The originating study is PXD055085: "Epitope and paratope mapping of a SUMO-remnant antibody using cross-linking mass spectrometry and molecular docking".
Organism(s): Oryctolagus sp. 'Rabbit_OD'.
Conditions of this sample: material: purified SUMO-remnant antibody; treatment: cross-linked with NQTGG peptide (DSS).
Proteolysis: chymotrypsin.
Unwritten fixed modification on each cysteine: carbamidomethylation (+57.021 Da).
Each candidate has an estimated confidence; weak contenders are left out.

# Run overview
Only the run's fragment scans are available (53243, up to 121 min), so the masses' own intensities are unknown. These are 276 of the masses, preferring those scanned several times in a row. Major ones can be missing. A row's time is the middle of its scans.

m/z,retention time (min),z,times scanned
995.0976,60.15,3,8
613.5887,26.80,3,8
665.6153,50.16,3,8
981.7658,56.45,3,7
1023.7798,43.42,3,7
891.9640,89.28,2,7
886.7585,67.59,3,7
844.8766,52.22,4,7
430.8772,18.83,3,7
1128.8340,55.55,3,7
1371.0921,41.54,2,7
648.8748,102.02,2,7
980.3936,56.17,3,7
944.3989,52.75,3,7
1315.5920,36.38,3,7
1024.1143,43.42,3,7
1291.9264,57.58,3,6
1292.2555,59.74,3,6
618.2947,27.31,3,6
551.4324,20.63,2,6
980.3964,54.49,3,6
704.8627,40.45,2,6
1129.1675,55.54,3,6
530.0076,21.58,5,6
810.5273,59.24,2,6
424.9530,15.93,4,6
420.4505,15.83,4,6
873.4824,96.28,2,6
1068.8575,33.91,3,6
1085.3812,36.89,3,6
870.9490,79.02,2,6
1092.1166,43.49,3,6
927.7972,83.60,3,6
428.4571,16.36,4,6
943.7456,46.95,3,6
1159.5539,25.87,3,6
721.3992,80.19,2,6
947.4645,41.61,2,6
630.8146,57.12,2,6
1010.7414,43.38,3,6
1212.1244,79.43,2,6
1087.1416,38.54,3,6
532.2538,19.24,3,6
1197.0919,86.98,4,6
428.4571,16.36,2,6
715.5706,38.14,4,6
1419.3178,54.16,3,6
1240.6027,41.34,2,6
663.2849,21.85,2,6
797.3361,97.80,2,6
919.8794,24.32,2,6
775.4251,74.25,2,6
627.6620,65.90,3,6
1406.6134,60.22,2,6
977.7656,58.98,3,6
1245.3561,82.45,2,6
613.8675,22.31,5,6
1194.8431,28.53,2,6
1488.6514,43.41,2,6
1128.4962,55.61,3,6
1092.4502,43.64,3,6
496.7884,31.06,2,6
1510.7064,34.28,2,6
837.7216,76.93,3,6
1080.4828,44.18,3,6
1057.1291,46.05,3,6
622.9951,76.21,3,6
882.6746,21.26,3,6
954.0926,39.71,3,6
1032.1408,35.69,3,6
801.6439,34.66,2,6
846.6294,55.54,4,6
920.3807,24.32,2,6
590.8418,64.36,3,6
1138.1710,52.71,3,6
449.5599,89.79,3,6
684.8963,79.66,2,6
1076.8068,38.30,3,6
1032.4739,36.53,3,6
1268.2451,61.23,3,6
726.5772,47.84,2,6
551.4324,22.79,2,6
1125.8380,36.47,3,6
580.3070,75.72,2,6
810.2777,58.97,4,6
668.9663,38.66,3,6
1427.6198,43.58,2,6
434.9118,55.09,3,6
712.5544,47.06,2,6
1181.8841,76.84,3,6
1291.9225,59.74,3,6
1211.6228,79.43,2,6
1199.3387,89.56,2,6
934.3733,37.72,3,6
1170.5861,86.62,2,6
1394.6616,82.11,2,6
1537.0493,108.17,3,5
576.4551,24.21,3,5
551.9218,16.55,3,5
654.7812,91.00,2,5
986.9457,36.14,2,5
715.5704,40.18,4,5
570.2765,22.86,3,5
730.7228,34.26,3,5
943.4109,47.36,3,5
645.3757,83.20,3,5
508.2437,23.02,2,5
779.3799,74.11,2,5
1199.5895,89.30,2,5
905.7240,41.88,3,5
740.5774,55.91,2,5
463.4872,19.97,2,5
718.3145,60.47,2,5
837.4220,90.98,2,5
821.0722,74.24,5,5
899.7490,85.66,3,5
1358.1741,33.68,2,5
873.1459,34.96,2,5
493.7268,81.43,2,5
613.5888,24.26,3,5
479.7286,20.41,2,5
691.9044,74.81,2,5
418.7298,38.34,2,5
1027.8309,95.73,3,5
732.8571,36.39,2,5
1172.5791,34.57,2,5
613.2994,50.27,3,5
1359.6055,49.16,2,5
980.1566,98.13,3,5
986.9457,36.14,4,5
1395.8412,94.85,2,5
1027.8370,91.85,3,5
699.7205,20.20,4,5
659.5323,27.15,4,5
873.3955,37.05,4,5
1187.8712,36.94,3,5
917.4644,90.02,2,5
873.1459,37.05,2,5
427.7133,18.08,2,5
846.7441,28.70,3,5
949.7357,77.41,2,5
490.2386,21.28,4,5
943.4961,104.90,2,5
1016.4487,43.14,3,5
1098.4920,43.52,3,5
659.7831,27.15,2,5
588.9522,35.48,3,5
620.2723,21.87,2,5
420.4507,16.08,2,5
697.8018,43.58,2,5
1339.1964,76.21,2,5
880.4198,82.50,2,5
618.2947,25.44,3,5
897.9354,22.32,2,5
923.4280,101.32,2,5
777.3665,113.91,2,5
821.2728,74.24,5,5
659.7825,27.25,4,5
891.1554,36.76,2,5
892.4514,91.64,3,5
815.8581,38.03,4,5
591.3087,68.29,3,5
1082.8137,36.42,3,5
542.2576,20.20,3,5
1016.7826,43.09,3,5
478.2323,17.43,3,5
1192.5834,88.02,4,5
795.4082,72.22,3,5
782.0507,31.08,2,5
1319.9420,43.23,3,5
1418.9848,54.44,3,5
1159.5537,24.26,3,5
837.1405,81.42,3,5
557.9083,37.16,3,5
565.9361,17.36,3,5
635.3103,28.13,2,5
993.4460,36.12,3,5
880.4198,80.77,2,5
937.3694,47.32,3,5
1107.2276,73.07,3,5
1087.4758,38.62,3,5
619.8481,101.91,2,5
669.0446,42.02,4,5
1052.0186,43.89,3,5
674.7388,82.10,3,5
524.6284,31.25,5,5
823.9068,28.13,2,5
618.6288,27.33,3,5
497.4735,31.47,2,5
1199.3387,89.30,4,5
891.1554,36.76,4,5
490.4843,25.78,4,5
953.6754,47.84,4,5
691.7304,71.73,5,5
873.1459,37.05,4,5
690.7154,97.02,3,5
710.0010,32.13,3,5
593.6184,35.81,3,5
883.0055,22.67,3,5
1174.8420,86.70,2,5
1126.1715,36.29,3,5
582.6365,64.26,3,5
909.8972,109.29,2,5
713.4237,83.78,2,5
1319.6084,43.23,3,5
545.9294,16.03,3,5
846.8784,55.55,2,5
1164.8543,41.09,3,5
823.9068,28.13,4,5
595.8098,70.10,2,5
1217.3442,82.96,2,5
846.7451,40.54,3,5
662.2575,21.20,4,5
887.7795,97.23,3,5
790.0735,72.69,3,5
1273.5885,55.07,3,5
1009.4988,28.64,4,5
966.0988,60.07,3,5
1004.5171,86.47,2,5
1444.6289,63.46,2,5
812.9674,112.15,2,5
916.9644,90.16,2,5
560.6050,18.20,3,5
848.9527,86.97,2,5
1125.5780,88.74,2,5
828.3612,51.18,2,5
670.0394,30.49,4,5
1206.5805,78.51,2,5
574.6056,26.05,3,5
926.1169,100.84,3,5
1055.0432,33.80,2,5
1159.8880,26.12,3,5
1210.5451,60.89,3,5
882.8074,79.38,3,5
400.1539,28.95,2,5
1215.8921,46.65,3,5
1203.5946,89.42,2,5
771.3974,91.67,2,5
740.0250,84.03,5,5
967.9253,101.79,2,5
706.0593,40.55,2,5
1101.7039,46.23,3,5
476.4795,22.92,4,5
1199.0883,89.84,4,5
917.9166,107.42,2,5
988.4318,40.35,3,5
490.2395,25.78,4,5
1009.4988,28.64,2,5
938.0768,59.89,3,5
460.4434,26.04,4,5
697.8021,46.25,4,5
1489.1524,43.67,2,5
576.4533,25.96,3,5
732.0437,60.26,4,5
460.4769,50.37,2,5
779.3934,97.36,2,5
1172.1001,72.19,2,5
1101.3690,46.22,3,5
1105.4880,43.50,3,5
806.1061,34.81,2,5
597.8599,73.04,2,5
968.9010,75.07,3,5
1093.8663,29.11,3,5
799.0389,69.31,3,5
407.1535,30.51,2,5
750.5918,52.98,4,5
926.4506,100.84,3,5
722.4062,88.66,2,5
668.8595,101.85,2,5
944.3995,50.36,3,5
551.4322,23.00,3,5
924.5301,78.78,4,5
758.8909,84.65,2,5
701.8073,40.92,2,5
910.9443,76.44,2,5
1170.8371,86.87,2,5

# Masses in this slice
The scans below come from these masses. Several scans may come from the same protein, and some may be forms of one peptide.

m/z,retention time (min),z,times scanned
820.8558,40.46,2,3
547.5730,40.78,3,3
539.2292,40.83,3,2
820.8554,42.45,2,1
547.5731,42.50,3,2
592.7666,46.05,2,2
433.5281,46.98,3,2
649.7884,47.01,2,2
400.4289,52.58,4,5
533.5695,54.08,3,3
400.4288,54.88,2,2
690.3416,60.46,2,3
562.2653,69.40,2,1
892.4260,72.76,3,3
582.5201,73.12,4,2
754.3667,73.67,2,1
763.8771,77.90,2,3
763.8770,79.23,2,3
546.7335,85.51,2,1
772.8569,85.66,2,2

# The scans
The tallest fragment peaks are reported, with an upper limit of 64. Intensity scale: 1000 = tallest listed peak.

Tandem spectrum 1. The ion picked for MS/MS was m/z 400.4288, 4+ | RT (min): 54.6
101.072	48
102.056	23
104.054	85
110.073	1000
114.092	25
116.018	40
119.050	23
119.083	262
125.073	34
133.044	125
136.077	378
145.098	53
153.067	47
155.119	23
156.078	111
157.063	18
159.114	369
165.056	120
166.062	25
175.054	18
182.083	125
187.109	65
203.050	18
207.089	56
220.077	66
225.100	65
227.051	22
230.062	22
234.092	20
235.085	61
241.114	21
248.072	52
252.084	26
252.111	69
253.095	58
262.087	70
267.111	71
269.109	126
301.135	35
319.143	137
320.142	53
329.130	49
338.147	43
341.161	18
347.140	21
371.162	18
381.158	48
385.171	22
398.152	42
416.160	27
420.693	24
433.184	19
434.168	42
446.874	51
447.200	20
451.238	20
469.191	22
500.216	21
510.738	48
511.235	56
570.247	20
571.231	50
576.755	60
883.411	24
ID: TCSVMHEALHNHY [confident, 99%]
Source protein: Ig gamma chain C region (P01870, Oryctolagus cuniculus)
Labelled peaks: 110.07 (imm H), 136.08 (imm Y), 159.11 (SV-28 internal), 319.14 (y2), 269.11 (MH internal), 182.08 (y1), 133.04 (imm C(cam)), 104.05 (imm M), 267.11 (HE internal), 262.09 (b2), 252.11 (HN internal), 220.08 (CS-28 internal), 187.11 (SV internal), 511.24 (y8^2+i), 248.07 (CS internal), 329.13 (CSV-18 internal), 510.74 (y8^2), 338.15 (HEA internal), 398.15 (MHE internal), 416.16 (y3-17), 883.41 (y7), 102.06 (imm E), 230.06 (CS-18 internal), 469.19 (MHEA internal), 241.11 (MH-28 internal), 347.14 (CSV internal), 234.09 (a2), 570.25 (y4), 433.18 (y3)

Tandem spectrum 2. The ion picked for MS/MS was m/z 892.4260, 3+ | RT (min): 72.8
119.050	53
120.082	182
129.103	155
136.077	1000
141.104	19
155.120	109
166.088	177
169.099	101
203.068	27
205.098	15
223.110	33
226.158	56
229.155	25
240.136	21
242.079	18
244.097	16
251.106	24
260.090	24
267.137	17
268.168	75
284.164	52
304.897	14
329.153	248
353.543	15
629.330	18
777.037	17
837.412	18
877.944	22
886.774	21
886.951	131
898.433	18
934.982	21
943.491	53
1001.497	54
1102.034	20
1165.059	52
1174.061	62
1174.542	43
ID: (+26)-EKNGKAEDNYKTTPAVLDSDGSYF [unlikely, 25%]; or another sequence or form [likely, 75%]
Source protein: Ig gamma chain C region (P01870, Oryctolagus cuniculus), if the peptide is right
Labelled peaks: 136.08 (imm Y), 329.15 (y2), 120.08 (imm F), 166.09 (y1), 886.95 (b16^2), 169.10 (PA internal), 268.17 (PAV internal), 1174.06 (b22^2), 943.49 (b17^2), 1165.06 (b22-18^2), 284.16 (b2), 223.11 (SY-28 internal), 203.07 (DS internal), 251.11 (SY internal), 260.09 (SDG internal), 877.94 (b16-18^2), 934.98 (b17-17^2), 1102.03 (b20^2), 141.10 (PA-28 internal), 898.43 (b8), 837.41 (b15^2), 242.08 (SDG-18 internal), 267.14 (b2-17)

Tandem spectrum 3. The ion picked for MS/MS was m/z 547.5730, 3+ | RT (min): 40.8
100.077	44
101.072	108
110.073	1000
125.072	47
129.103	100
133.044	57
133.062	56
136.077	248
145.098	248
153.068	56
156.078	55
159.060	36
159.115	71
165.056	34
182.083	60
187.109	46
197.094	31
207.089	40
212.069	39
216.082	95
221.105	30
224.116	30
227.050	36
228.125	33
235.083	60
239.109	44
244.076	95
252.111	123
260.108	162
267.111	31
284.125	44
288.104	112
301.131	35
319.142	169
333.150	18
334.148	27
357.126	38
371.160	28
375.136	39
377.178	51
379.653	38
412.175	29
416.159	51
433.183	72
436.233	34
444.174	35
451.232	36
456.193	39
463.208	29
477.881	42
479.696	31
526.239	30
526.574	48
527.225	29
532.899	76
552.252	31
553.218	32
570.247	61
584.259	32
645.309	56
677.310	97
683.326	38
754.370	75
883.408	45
Relative to scan 1, this peptide measures about 42.01 Da heavier. The peaks in common include scan 1's y1, y2, y3, y4 and y7.
ID: (+26)-TCSVM(ox)HEALHNHY [probable, 85%]; or another sequence or form [unlikely, 15%]
Source protein: Ig gamma chain C region (P01870, Oryctolagus cuniculus)
Labelled peaks: 110.07 (imm H), 136.08 (imm Y), 319.14 (y2), 260.11 (a2), 252.11 (HN internal), 288.10 (b2), 677.31 (y11^2), 754.37 (y6), 433.18 (y3), 159.12 (SV-28 internal), 570.25 (y4), 182.08 (y1), 133.04 (imm C(cam)), 645.31 (y11-64^2), 416.16 (y3-17), 526.57 (precursor-64^3+i), 187.11 (SV internal), 883.41 (y7), 100.08 (a1), 375.14 (b3), 456.19 (b4-18), 683.33 (y5), 357.13 (b3-18), 379.65 (b6^2), 451.23 (HEAL internal), 444.17 (b7^2), 301.13 (y2-18), 436.23 (ALHN internal), 553.22 (y4-17), 584.26 (y9^2), 479.70 (b8^2), 267.11 (HE internal), 526.24 (precursor-64^3), 224.12 (HN-28 internal), 334.15 (SVM(ox) internal)

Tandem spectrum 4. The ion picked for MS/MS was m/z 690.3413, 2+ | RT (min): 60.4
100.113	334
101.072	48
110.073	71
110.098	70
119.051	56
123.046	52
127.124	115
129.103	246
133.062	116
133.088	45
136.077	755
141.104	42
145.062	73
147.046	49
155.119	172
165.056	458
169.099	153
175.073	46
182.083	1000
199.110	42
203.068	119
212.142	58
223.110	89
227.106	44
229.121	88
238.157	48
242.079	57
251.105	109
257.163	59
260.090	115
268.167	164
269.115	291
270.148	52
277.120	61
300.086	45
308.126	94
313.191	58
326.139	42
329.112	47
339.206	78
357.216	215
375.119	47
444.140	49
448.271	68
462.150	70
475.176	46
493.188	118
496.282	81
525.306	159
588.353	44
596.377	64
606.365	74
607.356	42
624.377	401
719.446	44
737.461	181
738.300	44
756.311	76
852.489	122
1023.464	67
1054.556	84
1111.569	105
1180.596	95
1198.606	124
ID: (+26)-KTTPAVLDSDGSY [probable, 85%]; or another sequence or form [unlikely, 15%]
Source protein: Ig gamma chain C region (P01870, Oryctolagus cuniculus)
Labelled peaks: 182.08 (y1), 136.08 (imm Y), 624.38 (b6), 269.12 (y2), 357.22 (b3), 737.46 (b7), 155.12 (b1), 268.17 (PAV internal), 525.31 (b5), 169.10 (PA internal), 1198.61 (b12), 852.49 (b8), 203.07 (DS internal), 260.09 (SDG internal), 127.12 (a1), 251.11 (y2-18), 1111.57 (b11), 1180.60 (b12-18), 308.13 (y3-18), 229.12 (LD internal), 1054.56 (b10), 496.28 (PAVLD internal), 339.21 (b3-18), 756.31 (y7), 606.37 (b6-18), 145.06 (GS internal), 1023.46 (y10), 596.38 (a6), 242.08 (SDG-18 internal), 270.15 (TPA internal), 238.16 (b2-18), 375.12 (DSDG internal), 175.07 (DS-28 internal), 719.45 (b7-18), 738.30 (y7-18), 199.11 (TP internal), 141.10 (PA-28 internal), 607.36 (b6-17), 326.14 (y3)

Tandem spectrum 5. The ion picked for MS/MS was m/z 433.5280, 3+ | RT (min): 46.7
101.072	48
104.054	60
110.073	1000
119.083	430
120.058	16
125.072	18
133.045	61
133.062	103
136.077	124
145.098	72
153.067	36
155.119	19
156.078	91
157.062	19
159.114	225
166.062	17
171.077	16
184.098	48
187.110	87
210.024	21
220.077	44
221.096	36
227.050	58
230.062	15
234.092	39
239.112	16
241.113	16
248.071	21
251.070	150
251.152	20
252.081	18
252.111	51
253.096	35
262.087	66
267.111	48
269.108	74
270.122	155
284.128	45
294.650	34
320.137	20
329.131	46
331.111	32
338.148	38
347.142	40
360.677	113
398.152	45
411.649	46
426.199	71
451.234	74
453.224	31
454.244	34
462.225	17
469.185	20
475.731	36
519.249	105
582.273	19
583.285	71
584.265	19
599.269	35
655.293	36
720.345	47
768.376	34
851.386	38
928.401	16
Relative to scan 1, this peptide measures about 300.12 Da lighter. Shared peaks include scan 1's b2. Shifted by that mass, divided by the ion's charge: that scan's y3 to 133.06 (y1 here), y4 to 270.12 (y2 here), y7 to 583.29 (y5 here), y8^2 to 360.68 (y6^2 here).
ID: TCSVMHEALHN [confident, 99%]
Source protein: Ig gamma chain C region (P01870, Oryctolagus cuniculus)
Labelled peaks: 110.07 (imm H), 159.11 (SV-28 internal), 270.12 (y2), 360.68 (y6^2), 519.25 (y9^2), 133.06 (y1), 187.11 (SV internal), 451.23 (HEAL internal), 269.11 (MH internal), 583.29 (y5), 426.20 (y7^2), 262.09 (b2), 133.05 (imm C(cam)), 104.05 (imm M), 252.11 (y2-18), 267.11 (HE internal), 720.35 (y6), 329.13 (CSV-18 internal), 398.15 (MHE internal), 220.08 (CS-28 internal), 347.14 (CSV internal), 234.09 (a2), 338.15 (HEA internal), 851.39 (y7), 475.73 (y8^2), 253.10 (y2-17), 599.27 (y10^2), 454.24 (y4), 331.11 (b3-18), 248.07 (CS internal), 320.14 (HEA-18 internal), 251.15 (LH internal), 241.11 (MH-28 internal), 230.06 (CS-18 internal)

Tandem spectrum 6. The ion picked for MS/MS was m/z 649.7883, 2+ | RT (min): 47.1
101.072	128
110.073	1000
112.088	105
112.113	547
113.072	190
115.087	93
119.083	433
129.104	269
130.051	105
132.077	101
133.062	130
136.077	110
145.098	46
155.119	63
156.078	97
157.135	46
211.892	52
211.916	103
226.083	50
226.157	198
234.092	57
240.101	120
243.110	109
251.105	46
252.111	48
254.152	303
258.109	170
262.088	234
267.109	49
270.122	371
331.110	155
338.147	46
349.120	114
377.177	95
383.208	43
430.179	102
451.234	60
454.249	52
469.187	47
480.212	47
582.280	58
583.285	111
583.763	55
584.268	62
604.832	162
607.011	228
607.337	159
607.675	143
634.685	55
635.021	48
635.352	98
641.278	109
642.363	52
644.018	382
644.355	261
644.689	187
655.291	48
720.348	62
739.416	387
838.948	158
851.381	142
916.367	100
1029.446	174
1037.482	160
The same neutral mass as scan 5, at another charge and at about the same time. Recurring here: that scan's b2, y1, y2, y4, y5, y6 and y7.
ID: TCSVMHEALHN [confident, 99%]
Source protein: Ig gamma chain C region (P01870, Oryctolagus cuniculus)
Labelled peaks: 110.07 (imm H), 270.12 (y2), 262.09 (b2), 1029.45 (b9), 1037.48 (y9), 331.11 (b3-18), 851.38 (y7), 133.06 (y1), 349.12 (b3), 583.29 (y5), 641.28 (precursor-17^2), 430.18 (b4-18), 916.37 (b8), 584.27 (b10^2+i), 720.35 (y6), 451.23 (HEAL internal), 234.09 (a2), 583.76 (b10^2), 454.25 (y4), 252.11 (y2-18), 469.19 (MHEA internal), 338.15 (HEA internal), 383.21 (y3)

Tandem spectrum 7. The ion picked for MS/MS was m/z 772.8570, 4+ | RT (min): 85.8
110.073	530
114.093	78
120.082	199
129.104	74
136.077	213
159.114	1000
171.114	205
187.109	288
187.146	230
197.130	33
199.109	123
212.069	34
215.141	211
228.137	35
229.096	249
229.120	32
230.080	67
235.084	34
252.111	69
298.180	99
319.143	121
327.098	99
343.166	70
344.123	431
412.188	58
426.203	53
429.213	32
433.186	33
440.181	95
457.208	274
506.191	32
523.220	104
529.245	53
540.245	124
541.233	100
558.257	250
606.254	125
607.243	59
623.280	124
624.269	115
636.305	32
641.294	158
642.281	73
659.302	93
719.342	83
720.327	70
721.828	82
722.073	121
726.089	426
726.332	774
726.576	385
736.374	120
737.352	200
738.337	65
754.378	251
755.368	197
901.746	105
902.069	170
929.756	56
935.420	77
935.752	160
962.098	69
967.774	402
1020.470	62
ID: SVPTSEWQRGDVFTCSVMHEALHNHY with an M+1 precursor [probable, 90%]
Source protein: Ig gamma chain C region (P01870, Oryctolagus cuniculus)
Labelled peaks: 159.11 (a2), 110.07 (imm H), 967.77 (y24^3), 187.11 (b2), 754.38 (y6), 136.08 (imm Y), 737.35 (y6-17), 120.08 (imm F), 935.75 (y23^3+i), 319.14 (y2), 901.75 (y22^3), 298.18 (VPT internal), 935.42 (y23^3), 1020.47 (y8), 433.19 (y3)

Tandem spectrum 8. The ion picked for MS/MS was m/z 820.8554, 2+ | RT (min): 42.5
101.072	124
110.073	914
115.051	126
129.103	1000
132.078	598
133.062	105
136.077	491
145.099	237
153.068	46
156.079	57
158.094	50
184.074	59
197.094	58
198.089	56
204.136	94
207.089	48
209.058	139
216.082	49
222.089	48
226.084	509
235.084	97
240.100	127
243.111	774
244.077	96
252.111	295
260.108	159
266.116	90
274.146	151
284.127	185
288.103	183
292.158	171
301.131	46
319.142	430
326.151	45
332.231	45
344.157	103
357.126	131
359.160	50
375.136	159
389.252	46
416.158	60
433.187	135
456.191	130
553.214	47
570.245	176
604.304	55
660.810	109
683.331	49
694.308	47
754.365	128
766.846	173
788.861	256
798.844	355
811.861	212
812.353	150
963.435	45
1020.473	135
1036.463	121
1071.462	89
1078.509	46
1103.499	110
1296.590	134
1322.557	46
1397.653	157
The same neutral mass as scan 3, at another charge, but 2 min later. The peaks in common include scan 3's b2, b3, y2, y3, y4, y5 and y6.
ID: (+26)-TCSVM(ox)HEALHNHY [probable, 90%]
Source protein: Ig gamma chain C region (P01870, Oryctolagus cuniculus)
Labelled peaks: 110.07 (imm H), 136.08 (imm Y), 319.14 (y2), 788.86 (precursor-64^2), 811.86 (precursor-18^2), 288.10 (b2), 570.25 (y4), 375.14 (b3), 260.11 (a2), 812.35 (precursor-17^2), 433.19 (y3), 1020.47 (y8), 357.13 (b3-18), 456.19 (b4-18), 754.37 (y6), 1071.46 (b9), 416.16 (y3-17), 683.33 (y5), 553.21 (y4-17), 301.13 (y2-18), 1322.56 (b11)

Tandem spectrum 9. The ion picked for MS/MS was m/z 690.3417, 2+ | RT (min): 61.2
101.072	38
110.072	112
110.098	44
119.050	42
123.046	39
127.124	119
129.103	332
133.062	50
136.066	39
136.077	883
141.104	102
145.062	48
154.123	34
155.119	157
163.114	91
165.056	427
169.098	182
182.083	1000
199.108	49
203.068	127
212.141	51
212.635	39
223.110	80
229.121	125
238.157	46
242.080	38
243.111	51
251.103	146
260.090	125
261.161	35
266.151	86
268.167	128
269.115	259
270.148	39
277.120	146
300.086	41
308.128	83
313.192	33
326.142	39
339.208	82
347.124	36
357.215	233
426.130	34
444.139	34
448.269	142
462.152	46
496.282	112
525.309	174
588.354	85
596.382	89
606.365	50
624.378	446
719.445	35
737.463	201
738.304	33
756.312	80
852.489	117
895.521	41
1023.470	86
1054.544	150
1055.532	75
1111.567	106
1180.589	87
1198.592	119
The same precursor as scan 4. Shared peaks include scan 4's b10, b11, b12, y1, y2, y3, y7 and y10.
ID: (+26)-KTTPAVLDSDGSY [probable, 85%]; or another sequence or form [unlikely, 15%]
Source protein: Ig gamma chain C region (P01870, Oryctolagus cuniculus)
Labelled peaks: 182.08 (y1), 136.08 (imm Y), 624.38 (b6), 269.12 (y2), 357.22 (b3), 737.46 (b7), 169.10 (PA internal), 525.31 (b5), 155.12 (b1), 1054.54 (b10), 251.10 (y2-18), 268.17 (PAV internal), 203.07 (DS internal), 260.09 (SDG internal), 229.12 (LD internal), 127.12 (a1), 1198.59 (b12), 852.49 (b8), 496.28 (PAVLD internal), 1111.57 (b11), 141.10 (PA-28 internal), 596.38 (a6), 1180.59 (b12-18), 1023.47 (y10), 308.13 (y3-18), 339.21 (b3-18), 756.31 (y7), 606.37 (b6-18), 199.11 (TP internal), 145.06 (GS internal), 238.16 (b2-18), 326.14 (y3), 270.15 (TPA internal), 242.08 (SDG-18 internal), 347.12 (SDGS internal), 719.45 (b7-18), 738.30 (y7-18)

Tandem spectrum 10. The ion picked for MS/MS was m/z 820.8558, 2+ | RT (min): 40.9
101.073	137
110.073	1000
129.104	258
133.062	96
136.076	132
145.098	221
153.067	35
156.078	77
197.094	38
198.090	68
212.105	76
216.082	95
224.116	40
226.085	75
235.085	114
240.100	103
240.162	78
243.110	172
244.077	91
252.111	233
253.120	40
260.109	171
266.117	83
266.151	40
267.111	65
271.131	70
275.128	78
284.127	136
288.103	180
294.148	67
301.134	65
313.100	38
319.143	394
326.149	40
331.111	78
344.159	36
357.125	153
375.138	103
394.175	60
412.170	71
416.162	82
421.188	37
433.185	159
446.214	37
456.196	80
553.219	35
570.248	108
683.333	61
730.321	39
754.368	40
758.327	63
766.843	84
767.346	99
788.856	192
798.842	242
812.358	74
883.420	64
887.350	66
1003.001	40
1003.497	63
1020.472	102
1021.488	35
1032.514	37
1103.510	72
Same neutral mass as scan 3, at another charge and at about the same time. Shared peaks include that scan's b2, b3, y2, y3, y4, y5, y6 and y7.
ID: (+26)-TCSVM(ox)HEALHNHY [probable, 90%]
Source protein: Ig gamma chain C region (P01870, Oryctolagus cuniculus)
Labelled peaks: 110.07 (imm H), 319.14 (y2), 252.11 (HN internal), 788.86 (precursor-64^2), 288.10 (b2), 260.11 (a2), 433.19 (y3), 357.13 (b3-18), 136.08 (imm Y), 570.25 (y4), 375.14 (b3), 1020.47 (y8), 416.16 (y3-17), 456.20 (b4-18), 812.36 (precursor-17^2), 1103.51 (y9-64), 887.35 (b7), 301.13 (y2-18), 267.11 (HE internal), 883.42 (y7), 683.33 (y5), 754.37 (y6), 224.12 (HN-28 internal), 730.32 (b12^2), 553.22 (y4-17)

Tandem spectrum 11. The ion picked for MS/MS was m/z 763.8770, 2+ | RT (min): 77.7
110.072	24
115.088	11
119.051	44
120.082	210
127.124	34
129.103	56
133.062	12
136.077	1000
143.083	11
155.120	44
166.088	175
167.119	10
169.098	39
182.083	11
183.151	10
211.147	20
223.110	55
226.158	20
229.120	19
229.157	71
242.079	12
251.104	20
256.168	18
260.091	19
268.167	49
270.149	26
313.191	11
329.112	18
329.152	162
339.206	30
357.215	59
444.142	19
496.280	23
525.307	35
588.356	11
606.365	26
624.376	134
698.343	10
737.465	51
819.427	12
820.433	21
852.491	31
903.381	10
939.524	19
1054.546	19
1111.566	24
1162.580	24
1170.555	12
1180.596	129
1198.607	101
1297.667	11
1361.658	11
Compared with scan 9, the neutral mass is about 147.07 Da heavier. Shared peaks include scan 9's b3, b5, b6, b7, b8, b10, b11 and b12. Moved by the same mass: that scan's y1 to 329.15 (y2 here), y7 to 903.38 (y8 here).
ID: (+26)-KTTPAVLDSDGSYF [probable, 85%]; or another sequence or form [unlikely, 15%]
Source protein: Ig gamma chain C region (P01870, Oryctolagus cuniculus)
Labelled peaks: 136.08 (imm Y), 120.08 (imm F), 166.09 (y1), 329.15 (y2), 624.38 (b6), 1180.60 (b12-18), 1198.61 (b12), 357.22 (b3), 223.11 (SY-28 internal), 737.47 (b7), 268.17 (PAV internal), 155.12 (b1), 169.10 (PA internal), 525.31 (b5), 127.12 (a1), 852.49 (b8), 339.21 (b3-18), 606.37 (b6-18), 270.15 (TPA internal), 1111.57 (b11), 496.28 (PAVLD internal), 251.10 (SY internal), 1054.55 (b10), 229.12 (LD internal), 939.52 (b9), 260.09 (SDG internal), 256.17 (b2), 242.08 (SDG-18 internal), 1361.66 (b13), 903.38 (y8)

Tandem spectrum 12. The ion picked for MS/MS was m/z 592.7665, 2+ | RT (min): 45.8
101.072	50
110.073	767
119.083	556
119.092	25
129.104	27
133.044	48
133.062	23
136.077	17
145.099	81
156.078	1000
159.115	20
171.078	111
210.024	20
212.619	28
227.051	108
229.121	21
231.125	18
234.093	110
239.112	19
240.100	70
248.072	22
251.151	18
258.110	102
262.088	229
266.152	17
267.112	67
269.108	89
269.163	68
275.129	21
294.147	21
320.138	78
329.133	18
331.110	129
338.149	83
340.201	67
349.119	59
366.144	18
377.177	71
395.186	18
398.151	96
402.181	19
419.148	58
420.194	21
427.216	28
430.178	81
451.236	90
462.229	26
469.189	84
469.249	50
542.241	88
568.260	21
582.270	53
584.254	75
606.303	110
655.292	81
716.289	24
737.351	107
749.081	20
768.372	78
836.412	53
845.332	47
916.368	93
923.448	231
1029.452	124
Relative to scan 6, this peptide measures about 114.04 Da lighter. The peaks in common include scan 6's b2, b3, b8 and b9. Moved by the same mass: scan 6's y2 to 156.08 (y1 here), y3 to 269.16 (y2 here), y4 to 340.20 (y3 here), y5 to 469.25 (y4 here), y6 to 606.30 (y5 here).
ID: TCSVMHEALH [confident, 99%]
Source protein: Ig gamma chain C region (P01870, Oryctolagus cuniculus)
Labelled peaks: 156.08 (y1), 110.07 (imm H), 923.45 (y8), 262.09 (b2), 331.11 (b3-18), 1029.45 (b9), 234.09 (a2), 606.30 (y5), 737.35 (y6), 398.15 (MHE internal), 916.37 (b8), 451.24 (y4-18), 269.11 (MH internal), 542.24 (y9^2), 469.19 (MHEA internal), 338.15 (HEA internal), 430.18 (b4-18), 320.14 (HEA-18 internal), 584.25 (precursor-17^2), 269.16 (y2), 340.20 (y3), 267.11 (HE internal), 349.12 (b3), 836.41 (y7), 469.25 (y4), 133.04 (imm C(cam)), 845.33 (b7), 462.23 (y8^2), 716.29 (b6), 248.07 (CS internal), 251.15 (y2-18)

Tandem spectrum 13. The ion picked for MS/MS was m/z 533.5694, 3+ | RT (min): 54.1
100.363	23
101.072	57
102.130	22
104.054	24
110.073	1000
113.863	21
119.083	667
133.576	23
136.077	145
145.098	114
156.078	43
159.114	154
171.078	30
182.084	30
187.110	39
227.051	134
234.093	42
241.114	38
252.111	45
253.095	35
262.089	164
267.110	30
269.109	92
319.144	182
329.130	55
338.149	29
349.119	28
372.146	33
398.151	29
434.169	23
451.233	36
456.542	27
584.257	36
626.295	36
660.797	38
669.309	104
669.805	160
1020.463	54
Same neutral mass as scan 1, at another charge. Shared peaks include that scan's b2, y1 and y2.
ID: TCSVMHEALHNHY [probable, 85%]; or another sequence or form [unlikely, 15%]
Source protein: Ig gamma chain C region (P01870, Oryctolagus cuniculus)
Labelled peaks: 110.07 (imm H), 319.14 (y2), 262.09 (b2), 669.81 (y11^2+i), 159.11 (SV-28 internal), 136.08 (imm Y), 669.31 (y11^2), 269.11 (MH internal), 1020.46 (y8), 252.11 (HN internal), 234.09 (a2), 187.11 (SV internal), 241.11 (MH-28 internal), 660.80 (y11-17^2), 451.23 (HEAL internal), 267.11 (HE internal), 182.08 (y1), 338.15 (HEA internal), 398.15 (MHE internal), 349.12 (b3), 104.05 (imm M)

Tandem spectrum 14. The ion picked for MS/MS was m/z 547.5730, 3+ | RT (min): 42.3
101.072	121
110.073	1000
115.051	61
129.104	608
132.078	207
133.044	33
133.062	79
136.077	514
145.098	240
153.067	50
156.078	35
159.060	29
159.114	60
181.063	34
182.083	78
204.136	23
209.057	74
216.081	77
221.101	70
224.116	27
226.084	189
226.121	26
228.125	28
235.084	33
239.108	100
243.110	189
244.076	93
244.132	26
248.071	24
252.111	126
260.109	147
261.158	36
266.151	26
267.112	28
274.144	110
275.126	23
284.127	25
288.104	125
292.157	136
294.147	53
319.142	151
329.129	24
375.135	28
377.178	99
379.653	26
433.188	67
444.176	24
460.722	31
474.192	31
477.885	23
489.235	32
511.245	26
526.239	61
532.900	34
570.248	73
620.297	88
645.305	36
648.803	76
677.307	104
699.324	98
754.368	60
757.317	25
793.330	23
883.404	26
Same precursor as scan 3, but 2 min later. Recurring here: that scan's b7^2, y1, y2, y3, y4, y6, y7 and y11^2.
ID: (+26)-TCSVM(ox)HEALHNHY [probable, 85%]; or another sequence or form [unlikely, 15%]
Source protein: Ig gamma chain C region (P01870, Oryctolagus cuniculus)
Labelled peaks: 110.07 (imm H), 136.08 (imm Y), 319.14 (y2), 260.11 (a2), 288.10 (b2), 677.31 (y11^2), 182.08 (y1), 570.25 (y4), 433.19 (y3), 526.24 (precursor-64^3), 754.37 (y6), 645.31 (y11-64^2), 133.04 (imm C(cam)), 375.14 (b3), 883.40 (y7), 379.65 (b6^2), 757.32 (y12^2), 444.18 (b7^2)

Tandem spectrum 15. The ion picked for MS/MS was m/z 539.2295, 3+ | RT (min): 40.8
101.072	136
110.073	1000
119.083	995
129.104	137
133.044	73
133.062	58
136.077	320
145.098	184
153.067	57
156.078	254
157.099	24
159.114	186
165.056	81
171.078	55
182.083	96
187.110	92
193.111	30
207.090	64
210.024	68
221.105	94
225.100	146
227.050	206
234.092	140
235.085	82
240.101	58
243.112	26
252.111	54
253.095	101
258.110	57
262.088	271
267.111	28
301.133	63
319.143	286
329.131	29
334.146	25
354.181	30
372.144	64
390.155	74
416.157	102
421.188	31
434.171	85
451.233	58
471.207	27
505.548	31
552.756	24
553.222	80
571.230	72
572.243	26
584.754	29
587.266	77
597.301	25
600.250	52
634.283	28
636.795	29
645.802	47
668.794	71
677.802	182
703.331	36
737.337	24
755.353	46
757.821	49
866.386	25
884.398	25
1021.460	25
Compared with scan 13, the neutral mass is about 16.98 Da heavier. Shared peaks include scan 13's b2, y1 and y2. Moved by the same mass, divided by the ion's charge: that scan's y11^2 to 677.80.
ID: TCSVM(ox)HEALHN(deam)HY [confident, 99%]
Source protein: Ig gamma chain C region (P01870, Oryctolagus cuniculus)
Labelled peaks: 110.07 (imm H), 136.08 (imm Y), 319.14 (y2), 262.09 (b2), 677.80 (y11^2), 234.09 (a2), 416.16 (y3-18), 182.08 (y1), 434.17 (y3), 553.22 (y4-18), 390.16 (HN(deam)H internal), 133.04 (imm C(cam)), 571.23 (y4), 668.79 (y11-18^2), 301.13 (y2-18), 451.23 (HEAL internal), 757.82 (y12^2), 645.80 (y11-64^2), 755.35 (y6), 505.55 (y12^3), 584.75 (y9^2), 634.28 (y10^2), 471.21 (SVM(ox)H internal), 866.39 (y7-18), 1021.46 (y8), 334.15 (y5-17^2), 884.40 (y7)

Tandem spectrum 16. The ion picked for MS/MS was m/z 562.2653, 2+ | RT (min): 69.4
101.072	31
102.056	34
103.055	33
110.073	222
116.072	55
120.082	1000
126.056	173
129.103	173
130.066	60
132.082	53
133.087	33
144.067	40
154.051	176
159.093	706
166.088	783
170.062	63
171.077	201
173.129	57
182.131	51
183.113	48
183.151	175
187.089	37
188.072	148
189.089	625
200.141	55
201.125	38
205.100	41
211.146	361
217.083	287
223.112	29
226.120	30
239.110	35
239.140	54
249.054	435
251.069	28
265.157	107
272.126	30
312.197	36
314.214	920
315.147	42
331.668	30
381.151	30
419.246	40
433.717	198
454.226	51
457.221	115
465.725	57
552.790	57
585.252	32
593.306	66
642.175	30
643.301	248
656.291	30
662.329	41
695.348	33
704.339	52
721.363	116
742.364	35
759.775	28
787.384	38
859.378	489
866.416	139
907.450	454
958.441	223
ID: SEWQRGDVF [confident, 99%]
Source protein: Ig gamma chain C region (P01870, Oryctolagus cuniculus)
Labelled peaks: 120.08 (imm F), 166.09 (y1), 159.09 (imm W), 189.09 (a2), 859.38 (b7), 907.45 (y7), 217.08 (b2), 958.44 (b8), 721.36 (y6), 457.22 (QRGD internal), 265.16 (y2), 593.31 (y5), 704.34 (y6-17), 454.23 (y7^2), 315.15 (WQ internal), 102.06 (imm E), 101.07 (imm Q), 272.13 (GDV internal)

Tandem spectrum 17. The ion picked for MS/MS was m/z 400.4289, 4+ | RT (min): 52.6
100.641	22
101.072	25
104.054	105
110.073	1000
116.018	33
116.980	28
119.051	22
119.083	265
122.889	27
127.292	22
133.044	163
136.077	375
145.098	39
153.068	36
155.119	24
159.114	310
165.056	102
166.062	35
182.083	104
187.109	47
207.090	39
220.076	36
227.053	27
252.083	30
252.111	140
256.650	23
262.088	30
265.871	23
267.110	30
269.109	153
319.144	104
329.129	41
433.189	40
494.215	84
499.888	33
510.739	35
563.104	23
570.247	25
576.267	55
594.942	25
The same neutral mass as scan 13, in a different charge state. The peaks in common include that scan's b2, y1 and y2.
ID: TCSVMHEALHNHY [confident, 99%]
Source protein: Ig gamma chain C region (P01870, Oryctolagus cuniculus)
Labelled peaks: 110.07 (imm H), 136.08 (imm Y), 159.11 (SV-28 internal), 133.04 (imm C(cam)), 269.11 (MH internal), 252.11 (HN internal), 104.05 (imm M), 319.14 (y2), 182.08 (y1), 576.27 (y9^2), 187.11 (SV internal), 433.19 (y3), 510.74 (y8^2), 499.89 (y12^3), 267.11 (HE internal), 262.09 (b2), 570.25 (y4)

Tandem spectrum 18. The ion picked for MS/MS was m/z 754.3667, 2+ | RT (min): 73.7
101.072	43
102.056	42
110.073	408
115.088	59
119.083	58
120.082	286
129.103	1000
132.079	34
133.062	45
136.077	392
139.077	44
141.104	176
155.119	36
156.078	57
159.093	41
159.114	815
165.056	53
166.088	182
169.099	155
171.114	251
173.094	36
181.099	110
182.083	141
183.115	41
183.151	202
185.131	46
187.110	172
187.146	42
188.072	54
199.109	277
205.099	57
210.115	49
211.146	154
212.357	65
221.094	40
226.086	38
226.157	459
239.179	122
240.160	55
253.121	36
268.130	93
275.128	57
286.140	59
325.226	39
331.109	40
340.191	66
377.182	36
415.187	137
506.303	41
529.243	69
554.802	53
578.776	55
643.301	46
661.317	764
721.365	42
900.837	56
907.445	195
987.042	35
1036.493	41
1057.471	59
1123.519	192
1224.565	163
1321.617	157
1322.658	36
Compared with scan 16, this peptide measures about 384.20 Da heavier. The peaks in common include that scan's y1, y6 and y7.
ID: SVPTSEWQRGDVF [confident, 99%]
Source protein: Ig gamma chain C region (P01870, Oryctolagus cuniculus)
Labelled peaks: 159.11 (a2), 661.32 (y11^2), 120.08 (imm F), 907.45 (y7), 1123.52 (y9), 166.09 (y1), 187.11 (b2), 1224.57 (y10), 1321.62 (y11), 169.10 (b2-18), 415.19 (PTSE internal), 268.13 (PTS-18 internal), 286.14 (PTS internal), 101.07 (imm Q), 721.37 (y6), 102.06 (imm E), 1036.49 (y8), 159.09 (imm W)

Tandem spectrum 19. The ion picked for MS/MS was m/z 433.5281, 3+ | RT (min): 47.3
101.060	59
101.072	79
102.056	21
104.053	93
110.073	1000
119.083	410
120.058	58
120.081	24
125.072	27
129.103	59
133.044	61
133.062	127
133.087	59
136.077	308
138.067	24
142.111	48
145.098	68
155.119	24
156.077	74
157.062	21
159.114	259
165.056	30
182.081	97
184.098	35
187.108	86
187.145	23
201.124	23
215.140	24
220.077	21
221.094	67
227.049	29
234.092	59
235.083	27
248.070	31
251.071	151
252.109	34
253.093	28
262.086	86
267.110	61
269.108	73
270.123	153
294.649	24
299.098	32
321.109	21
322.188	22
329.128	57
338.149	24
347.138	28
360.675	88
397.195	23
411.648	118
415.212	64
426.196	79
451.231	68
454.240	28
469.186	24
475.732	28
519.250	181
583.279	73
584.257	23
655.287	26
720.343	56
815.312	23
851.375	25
The same precursor as scan 5. Shared peaks include scan 5's y4, y5, y6, y6^2, y7, y7^2, y8^2 and y9^2.
ID: TCSVMHEALHN [confident, 99%]
Source protein: Ig gamma chain C region (P01870, Oryctolagus cuniculus)
Labelled peaks: 110.07 (imm H), 159.11 (SV-28 internal), 519.25 (y9^2), 270.12 (y2), 133.06 (y1), 104.05 (imm M), 360.68 (y6^2), 187.11 (SV internal), 262.09 (b2), 426.20 (y7^2), 583.28 (y5), 269.11 (MH internal), 451.23 (HEAL internal), 133.04 (imm C(cam)), 267.11 (HE internal), 234.09 (a2), 329.13 (CSV-18 internal), 720.34 (y6), 252.11 (y2-18), 248.07 (CS internal), 454.24 (y4), 475.73 (y8^2), 253.09 (y2-17), 347.14 (CSV internal), 851.38 (y7), 338.15 (HEA internal), 469.19 (MHEA internal), 322.19 (ALH internal), 102.06 (imm E), 220.08 (CS-28 internal)

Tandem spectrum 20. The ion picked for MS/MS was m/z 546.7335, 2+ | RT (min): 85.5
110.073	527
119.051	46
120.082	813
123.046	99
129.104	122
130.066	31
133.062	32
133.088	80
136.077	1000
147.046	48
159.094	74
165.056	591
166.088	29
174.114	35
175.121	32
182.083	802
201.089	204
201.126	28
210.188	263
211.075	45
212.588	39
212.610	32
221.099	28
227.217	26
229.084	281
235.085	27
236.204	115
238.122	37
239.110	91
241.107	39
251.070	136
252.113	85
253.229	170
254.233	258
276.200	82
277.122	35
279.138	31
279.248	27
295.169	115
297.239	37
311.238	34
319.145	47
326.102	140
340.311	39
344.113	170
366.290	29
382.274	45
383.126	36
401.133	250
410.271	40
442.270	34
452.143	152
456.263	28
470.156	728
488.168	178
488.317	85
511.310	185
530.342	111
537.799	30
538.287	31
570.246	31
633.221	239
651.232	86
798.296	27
ID: (+26)-DSDGSYFLY [probable, 85%]; or another sequence or form [unlikely, 15%]
Source protein: Ig gamma chain C region (P01870, Oryctolagus cuniculus)
Labelled peaks: 136.08 (imm Y), 120.08 (imm F), 182.08 (y1), 470.16 (b5-18), 229.08 (b2), 401.13 (b4), 633.22 (b6-18), 201.09 (a2), 488.17 (b5), 344.11 (b3), 326.10 (b3-18), 295.17 (y2), 651.23 (b6), 211.08 (b2-18), 383.13 (b4-18), 798.30 (b7)

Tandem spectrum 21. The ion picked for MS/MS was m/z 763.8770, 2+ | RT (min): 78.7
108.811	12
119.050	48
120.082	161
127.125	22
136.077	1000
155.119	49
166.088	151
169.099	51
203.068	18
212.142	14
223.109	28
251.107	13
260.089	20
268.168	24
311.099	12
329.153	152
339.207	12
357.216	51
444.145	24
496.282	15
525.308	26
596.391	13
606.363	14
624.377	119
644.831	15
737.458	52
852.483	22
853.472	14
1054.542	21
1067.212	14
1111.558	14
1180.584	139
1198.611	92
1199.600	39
The same precursor as scan 11. The peaks in common include scan 11's b5, b6, b7, b8, b10, b12, y1 and y2.
ID: (+26)-KTTPAVLDSDGSYF [probable, 90%]
Source protein: Ig gamma chain C region (P01870, Oryctolagus cuniculus)
Labelled peaks: 136.08 (imm Y), 120.08 (imm F), 329.15 (y2), 166.09 (y1), 1180.58 (b12-18), 624.38 (b6), 1198.61 (b12), 737.46 (b7), 169.10 (PA internal), 357.22 (b3), 155.12 (b1), 223.11 (SY-28 internal), 525.31 (b5), 268.17 (PAV internal), 852.48 (b8), 127.13 (a1), 1054.54 (b10), 260.09 (SDG internal), 203.07 (DS internal), 496.28 (PAVLD internal), 606.36 (b6-18), 251.11 (SY internal), 339.21 (b3-18)

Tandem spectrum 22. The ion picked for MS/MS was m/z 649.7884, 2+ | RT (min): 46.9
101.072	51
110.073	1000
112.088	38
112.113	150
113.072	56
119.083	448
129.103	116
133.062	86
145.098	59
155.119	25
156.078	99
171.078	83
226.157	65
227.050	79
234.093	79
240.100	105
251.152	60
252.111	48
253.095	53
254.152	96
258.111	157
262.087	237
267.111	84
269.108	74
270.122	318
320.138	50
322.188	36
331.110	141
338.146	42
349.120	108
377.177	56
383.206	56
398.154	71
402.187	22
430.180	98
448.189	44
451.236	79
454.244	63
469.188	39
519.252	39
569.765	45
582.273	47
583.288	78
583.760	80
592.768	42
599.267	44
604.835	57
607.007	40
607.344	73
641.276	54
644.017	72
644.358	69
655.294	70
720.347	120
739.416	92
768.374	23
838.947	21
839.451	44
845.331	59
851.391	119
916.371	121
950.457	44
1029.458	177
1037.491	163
The same neutral mass as scan 5, at another charge and at about the same time. Shared peaks include that scan's y1, y2, y4, y5, y6, y7, y9^2 and y10^2.
ID: TCSVMHEALHN [confident, 99%]
Source protein: Ig gamma chain C region (P01870, Oryctolagus cuniculus)
Labelled peaks: 110.07 (imm H), 270.12 (y2), 262.09 (b2), 1029.46 (b9), 1037.49 (y9), 331.11 (b3-18), 916.37 (b8), 720.35 (y6), 851.39 (y7), 349.12 (b3), 430.18 (b4-18), 133.06 (y1), 267.11 (HE internal), 583.76 (b10^2), 234.09 (a2), 451.24 (HEAL internal), 583.29 (y5), 269.11 (MH internal), 398.15 (MHE internal), 454.24 (y4), 251.15 (LH internal), 845.33 (b7), 383.21 (y3), 641.28 (precursor-17^2), 253.10 (y2-17), 320.14 (HEA-18 internal), 252.11 (y2-18), 599.27 (y10^2), 950.46 (y8), 448.19 (b4), 338.15 (HEA internal), 469.19 (MHEA internal), 519.25 (y9^2), 322.19 (ALH internal)

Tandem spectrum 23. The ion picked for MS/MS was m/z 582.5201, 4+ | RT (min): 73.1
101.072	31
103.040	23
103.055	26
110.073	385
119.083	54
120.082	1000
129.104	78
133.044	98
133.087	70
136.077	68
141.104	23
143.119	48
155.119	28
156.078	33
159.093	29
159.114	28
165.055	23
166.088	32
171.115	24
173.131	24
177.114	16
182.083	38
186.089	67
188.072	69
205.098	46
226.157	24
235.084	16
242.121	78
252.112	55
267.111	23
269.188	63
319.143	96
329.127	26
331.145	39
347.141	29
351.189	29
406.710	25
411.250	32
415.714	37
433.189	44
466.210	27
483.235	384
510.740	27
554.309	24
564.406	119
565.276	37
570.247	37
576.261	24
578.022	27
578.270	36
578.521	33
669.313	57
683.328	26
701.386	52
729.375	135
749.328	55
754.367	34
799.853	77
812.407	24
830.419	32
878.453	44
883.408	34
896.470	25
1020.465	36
Compared with scan 3, the neutral mass is about 686.35 Da heavier. The peaks in common include that scan's y1, y2, y3, y4, y5, y6 and y7.
ID: (+26)-QRGDVFTCSVMHEALHNHY [probable, 85%]; or another sequence or form [unlikely, 15%]
Source protein: Ig gamma chain C region (P01870, Oryctolagus cuniculus)
Labelled peaks: 120.08 (imm F), 110.07 (imm H), 483.24 (b4), 729.38 (b6), 133.04 (imm C(cam)), 319.14 (y2), 242.12 (b4^2), 799.85 (y13^2), 136.08 (imm Y), 669.31 (y11^2), 252.11 (HN internal), 749.33 (y12^2), 433.19 (y3), 182.08 (y1), 565.28 (b5-17), 570.25 (y4), 415.71 (b7^2), 578.27 (precursor-17^4), 1020.47 (y8), 754.37 (y6), 883.41 (y7), 578.52 (precursor-17^4+i), 830.42 (b7), 101.07 (imm Q), 347.14 (CSV internal), 578.02 (precursor-18^4), 466.21 (b4-17), 510.74 (y8^2), 683.33 (y5), 406.71 (b7-18^2), 812.41 (b7-18), 576.26 (y9^2), 267.11 (HE internal)

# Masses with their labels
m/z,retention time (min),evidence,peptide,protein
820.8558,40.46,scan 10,(+26)-TCSVM(ox)HEALHNHY,Ig gamma chain C region (P01870)
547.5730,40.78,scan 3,(+26)-TCSVM(ox)HEALHNHY,Ig gamma chain C region (P01870)
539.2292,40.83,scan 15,TCSVM(ox)HEALHN(deam)HY,Ig gamma chain C region (P01870)
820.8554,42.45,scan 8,(+26)-TCSVM(ox)HEALHNHY,Ig gamma chain C region (P01870)
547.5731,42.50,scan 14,(+26)-TCSVM(ox)HEALHNHY,Ig gamma chain C region (P01870)
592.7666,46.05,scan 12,TCSVMHEALH,Ig gamma chain C region (P01870)
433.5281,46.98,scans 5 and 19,TCSVMHEALHN,Ig gamma chain C region (P01870)
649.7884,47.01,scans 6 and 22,TCSVMHEALHN,Ig gamma chain C region (P01870)
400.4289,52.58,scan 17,TCSVMHEALHNHY,Ig gamma chain C region (P01870)
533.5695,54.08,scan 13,TCSVMHEALHNHY,Ig gamma chain C region (P01870)
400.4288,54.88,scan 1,TCSVMHEALHNHY,Ig gamma chain C region (P01870)
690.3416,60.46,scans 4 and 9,(+26)-KTTPAVLDSDGSY,Ig gamma chain C region (P01870)
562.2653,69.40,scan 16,SEWQRGDVF,Ig gamma chain C region (P01870)
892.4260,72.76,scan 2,(+26)-EKNGKAEDNYKTTPAVLDSDGSYF (only a guess),"Ig gamma chain C region (P01870), if the peptide is right"
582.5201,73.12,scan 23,(+26)-QRGDVFTCSVMHEALHNHY,Ig gamma chain C region (P01870)
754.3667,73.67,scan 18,SVPTSEWQRGDVF,Ig gamma chain C region (P01870)
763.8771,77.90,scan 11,(+26)-KTTPAVLDSDGSYF,Ig gamma chain C region (P01870)
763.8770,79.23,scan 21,(+26)-KTTPAVLDSDGSYF,Ig gamma chain C region (P01870)
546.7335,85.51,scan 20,(+26)-DSDGSYFLY,Ig gamma chain C region (P01870)
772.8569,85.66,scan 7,SVPTSEWQRGDVFTCSVMHEALHNHY with an M+1 precursor,Ig gamma chain C region (P01870)

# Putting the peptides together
- Scans 1, 3, 4, 5, 6, 7, 8, 9, 10, 11, 12, 13, 14, 15, 16, 17, 18, 19, 20, 21, 22 and 23: 10 peptides of Ig gamma chain C region (P01870, Oryctolagus cuniculus). These scans cover residues 268-283 and 287-312 of its 323 residues. Scan 2 may belong here too.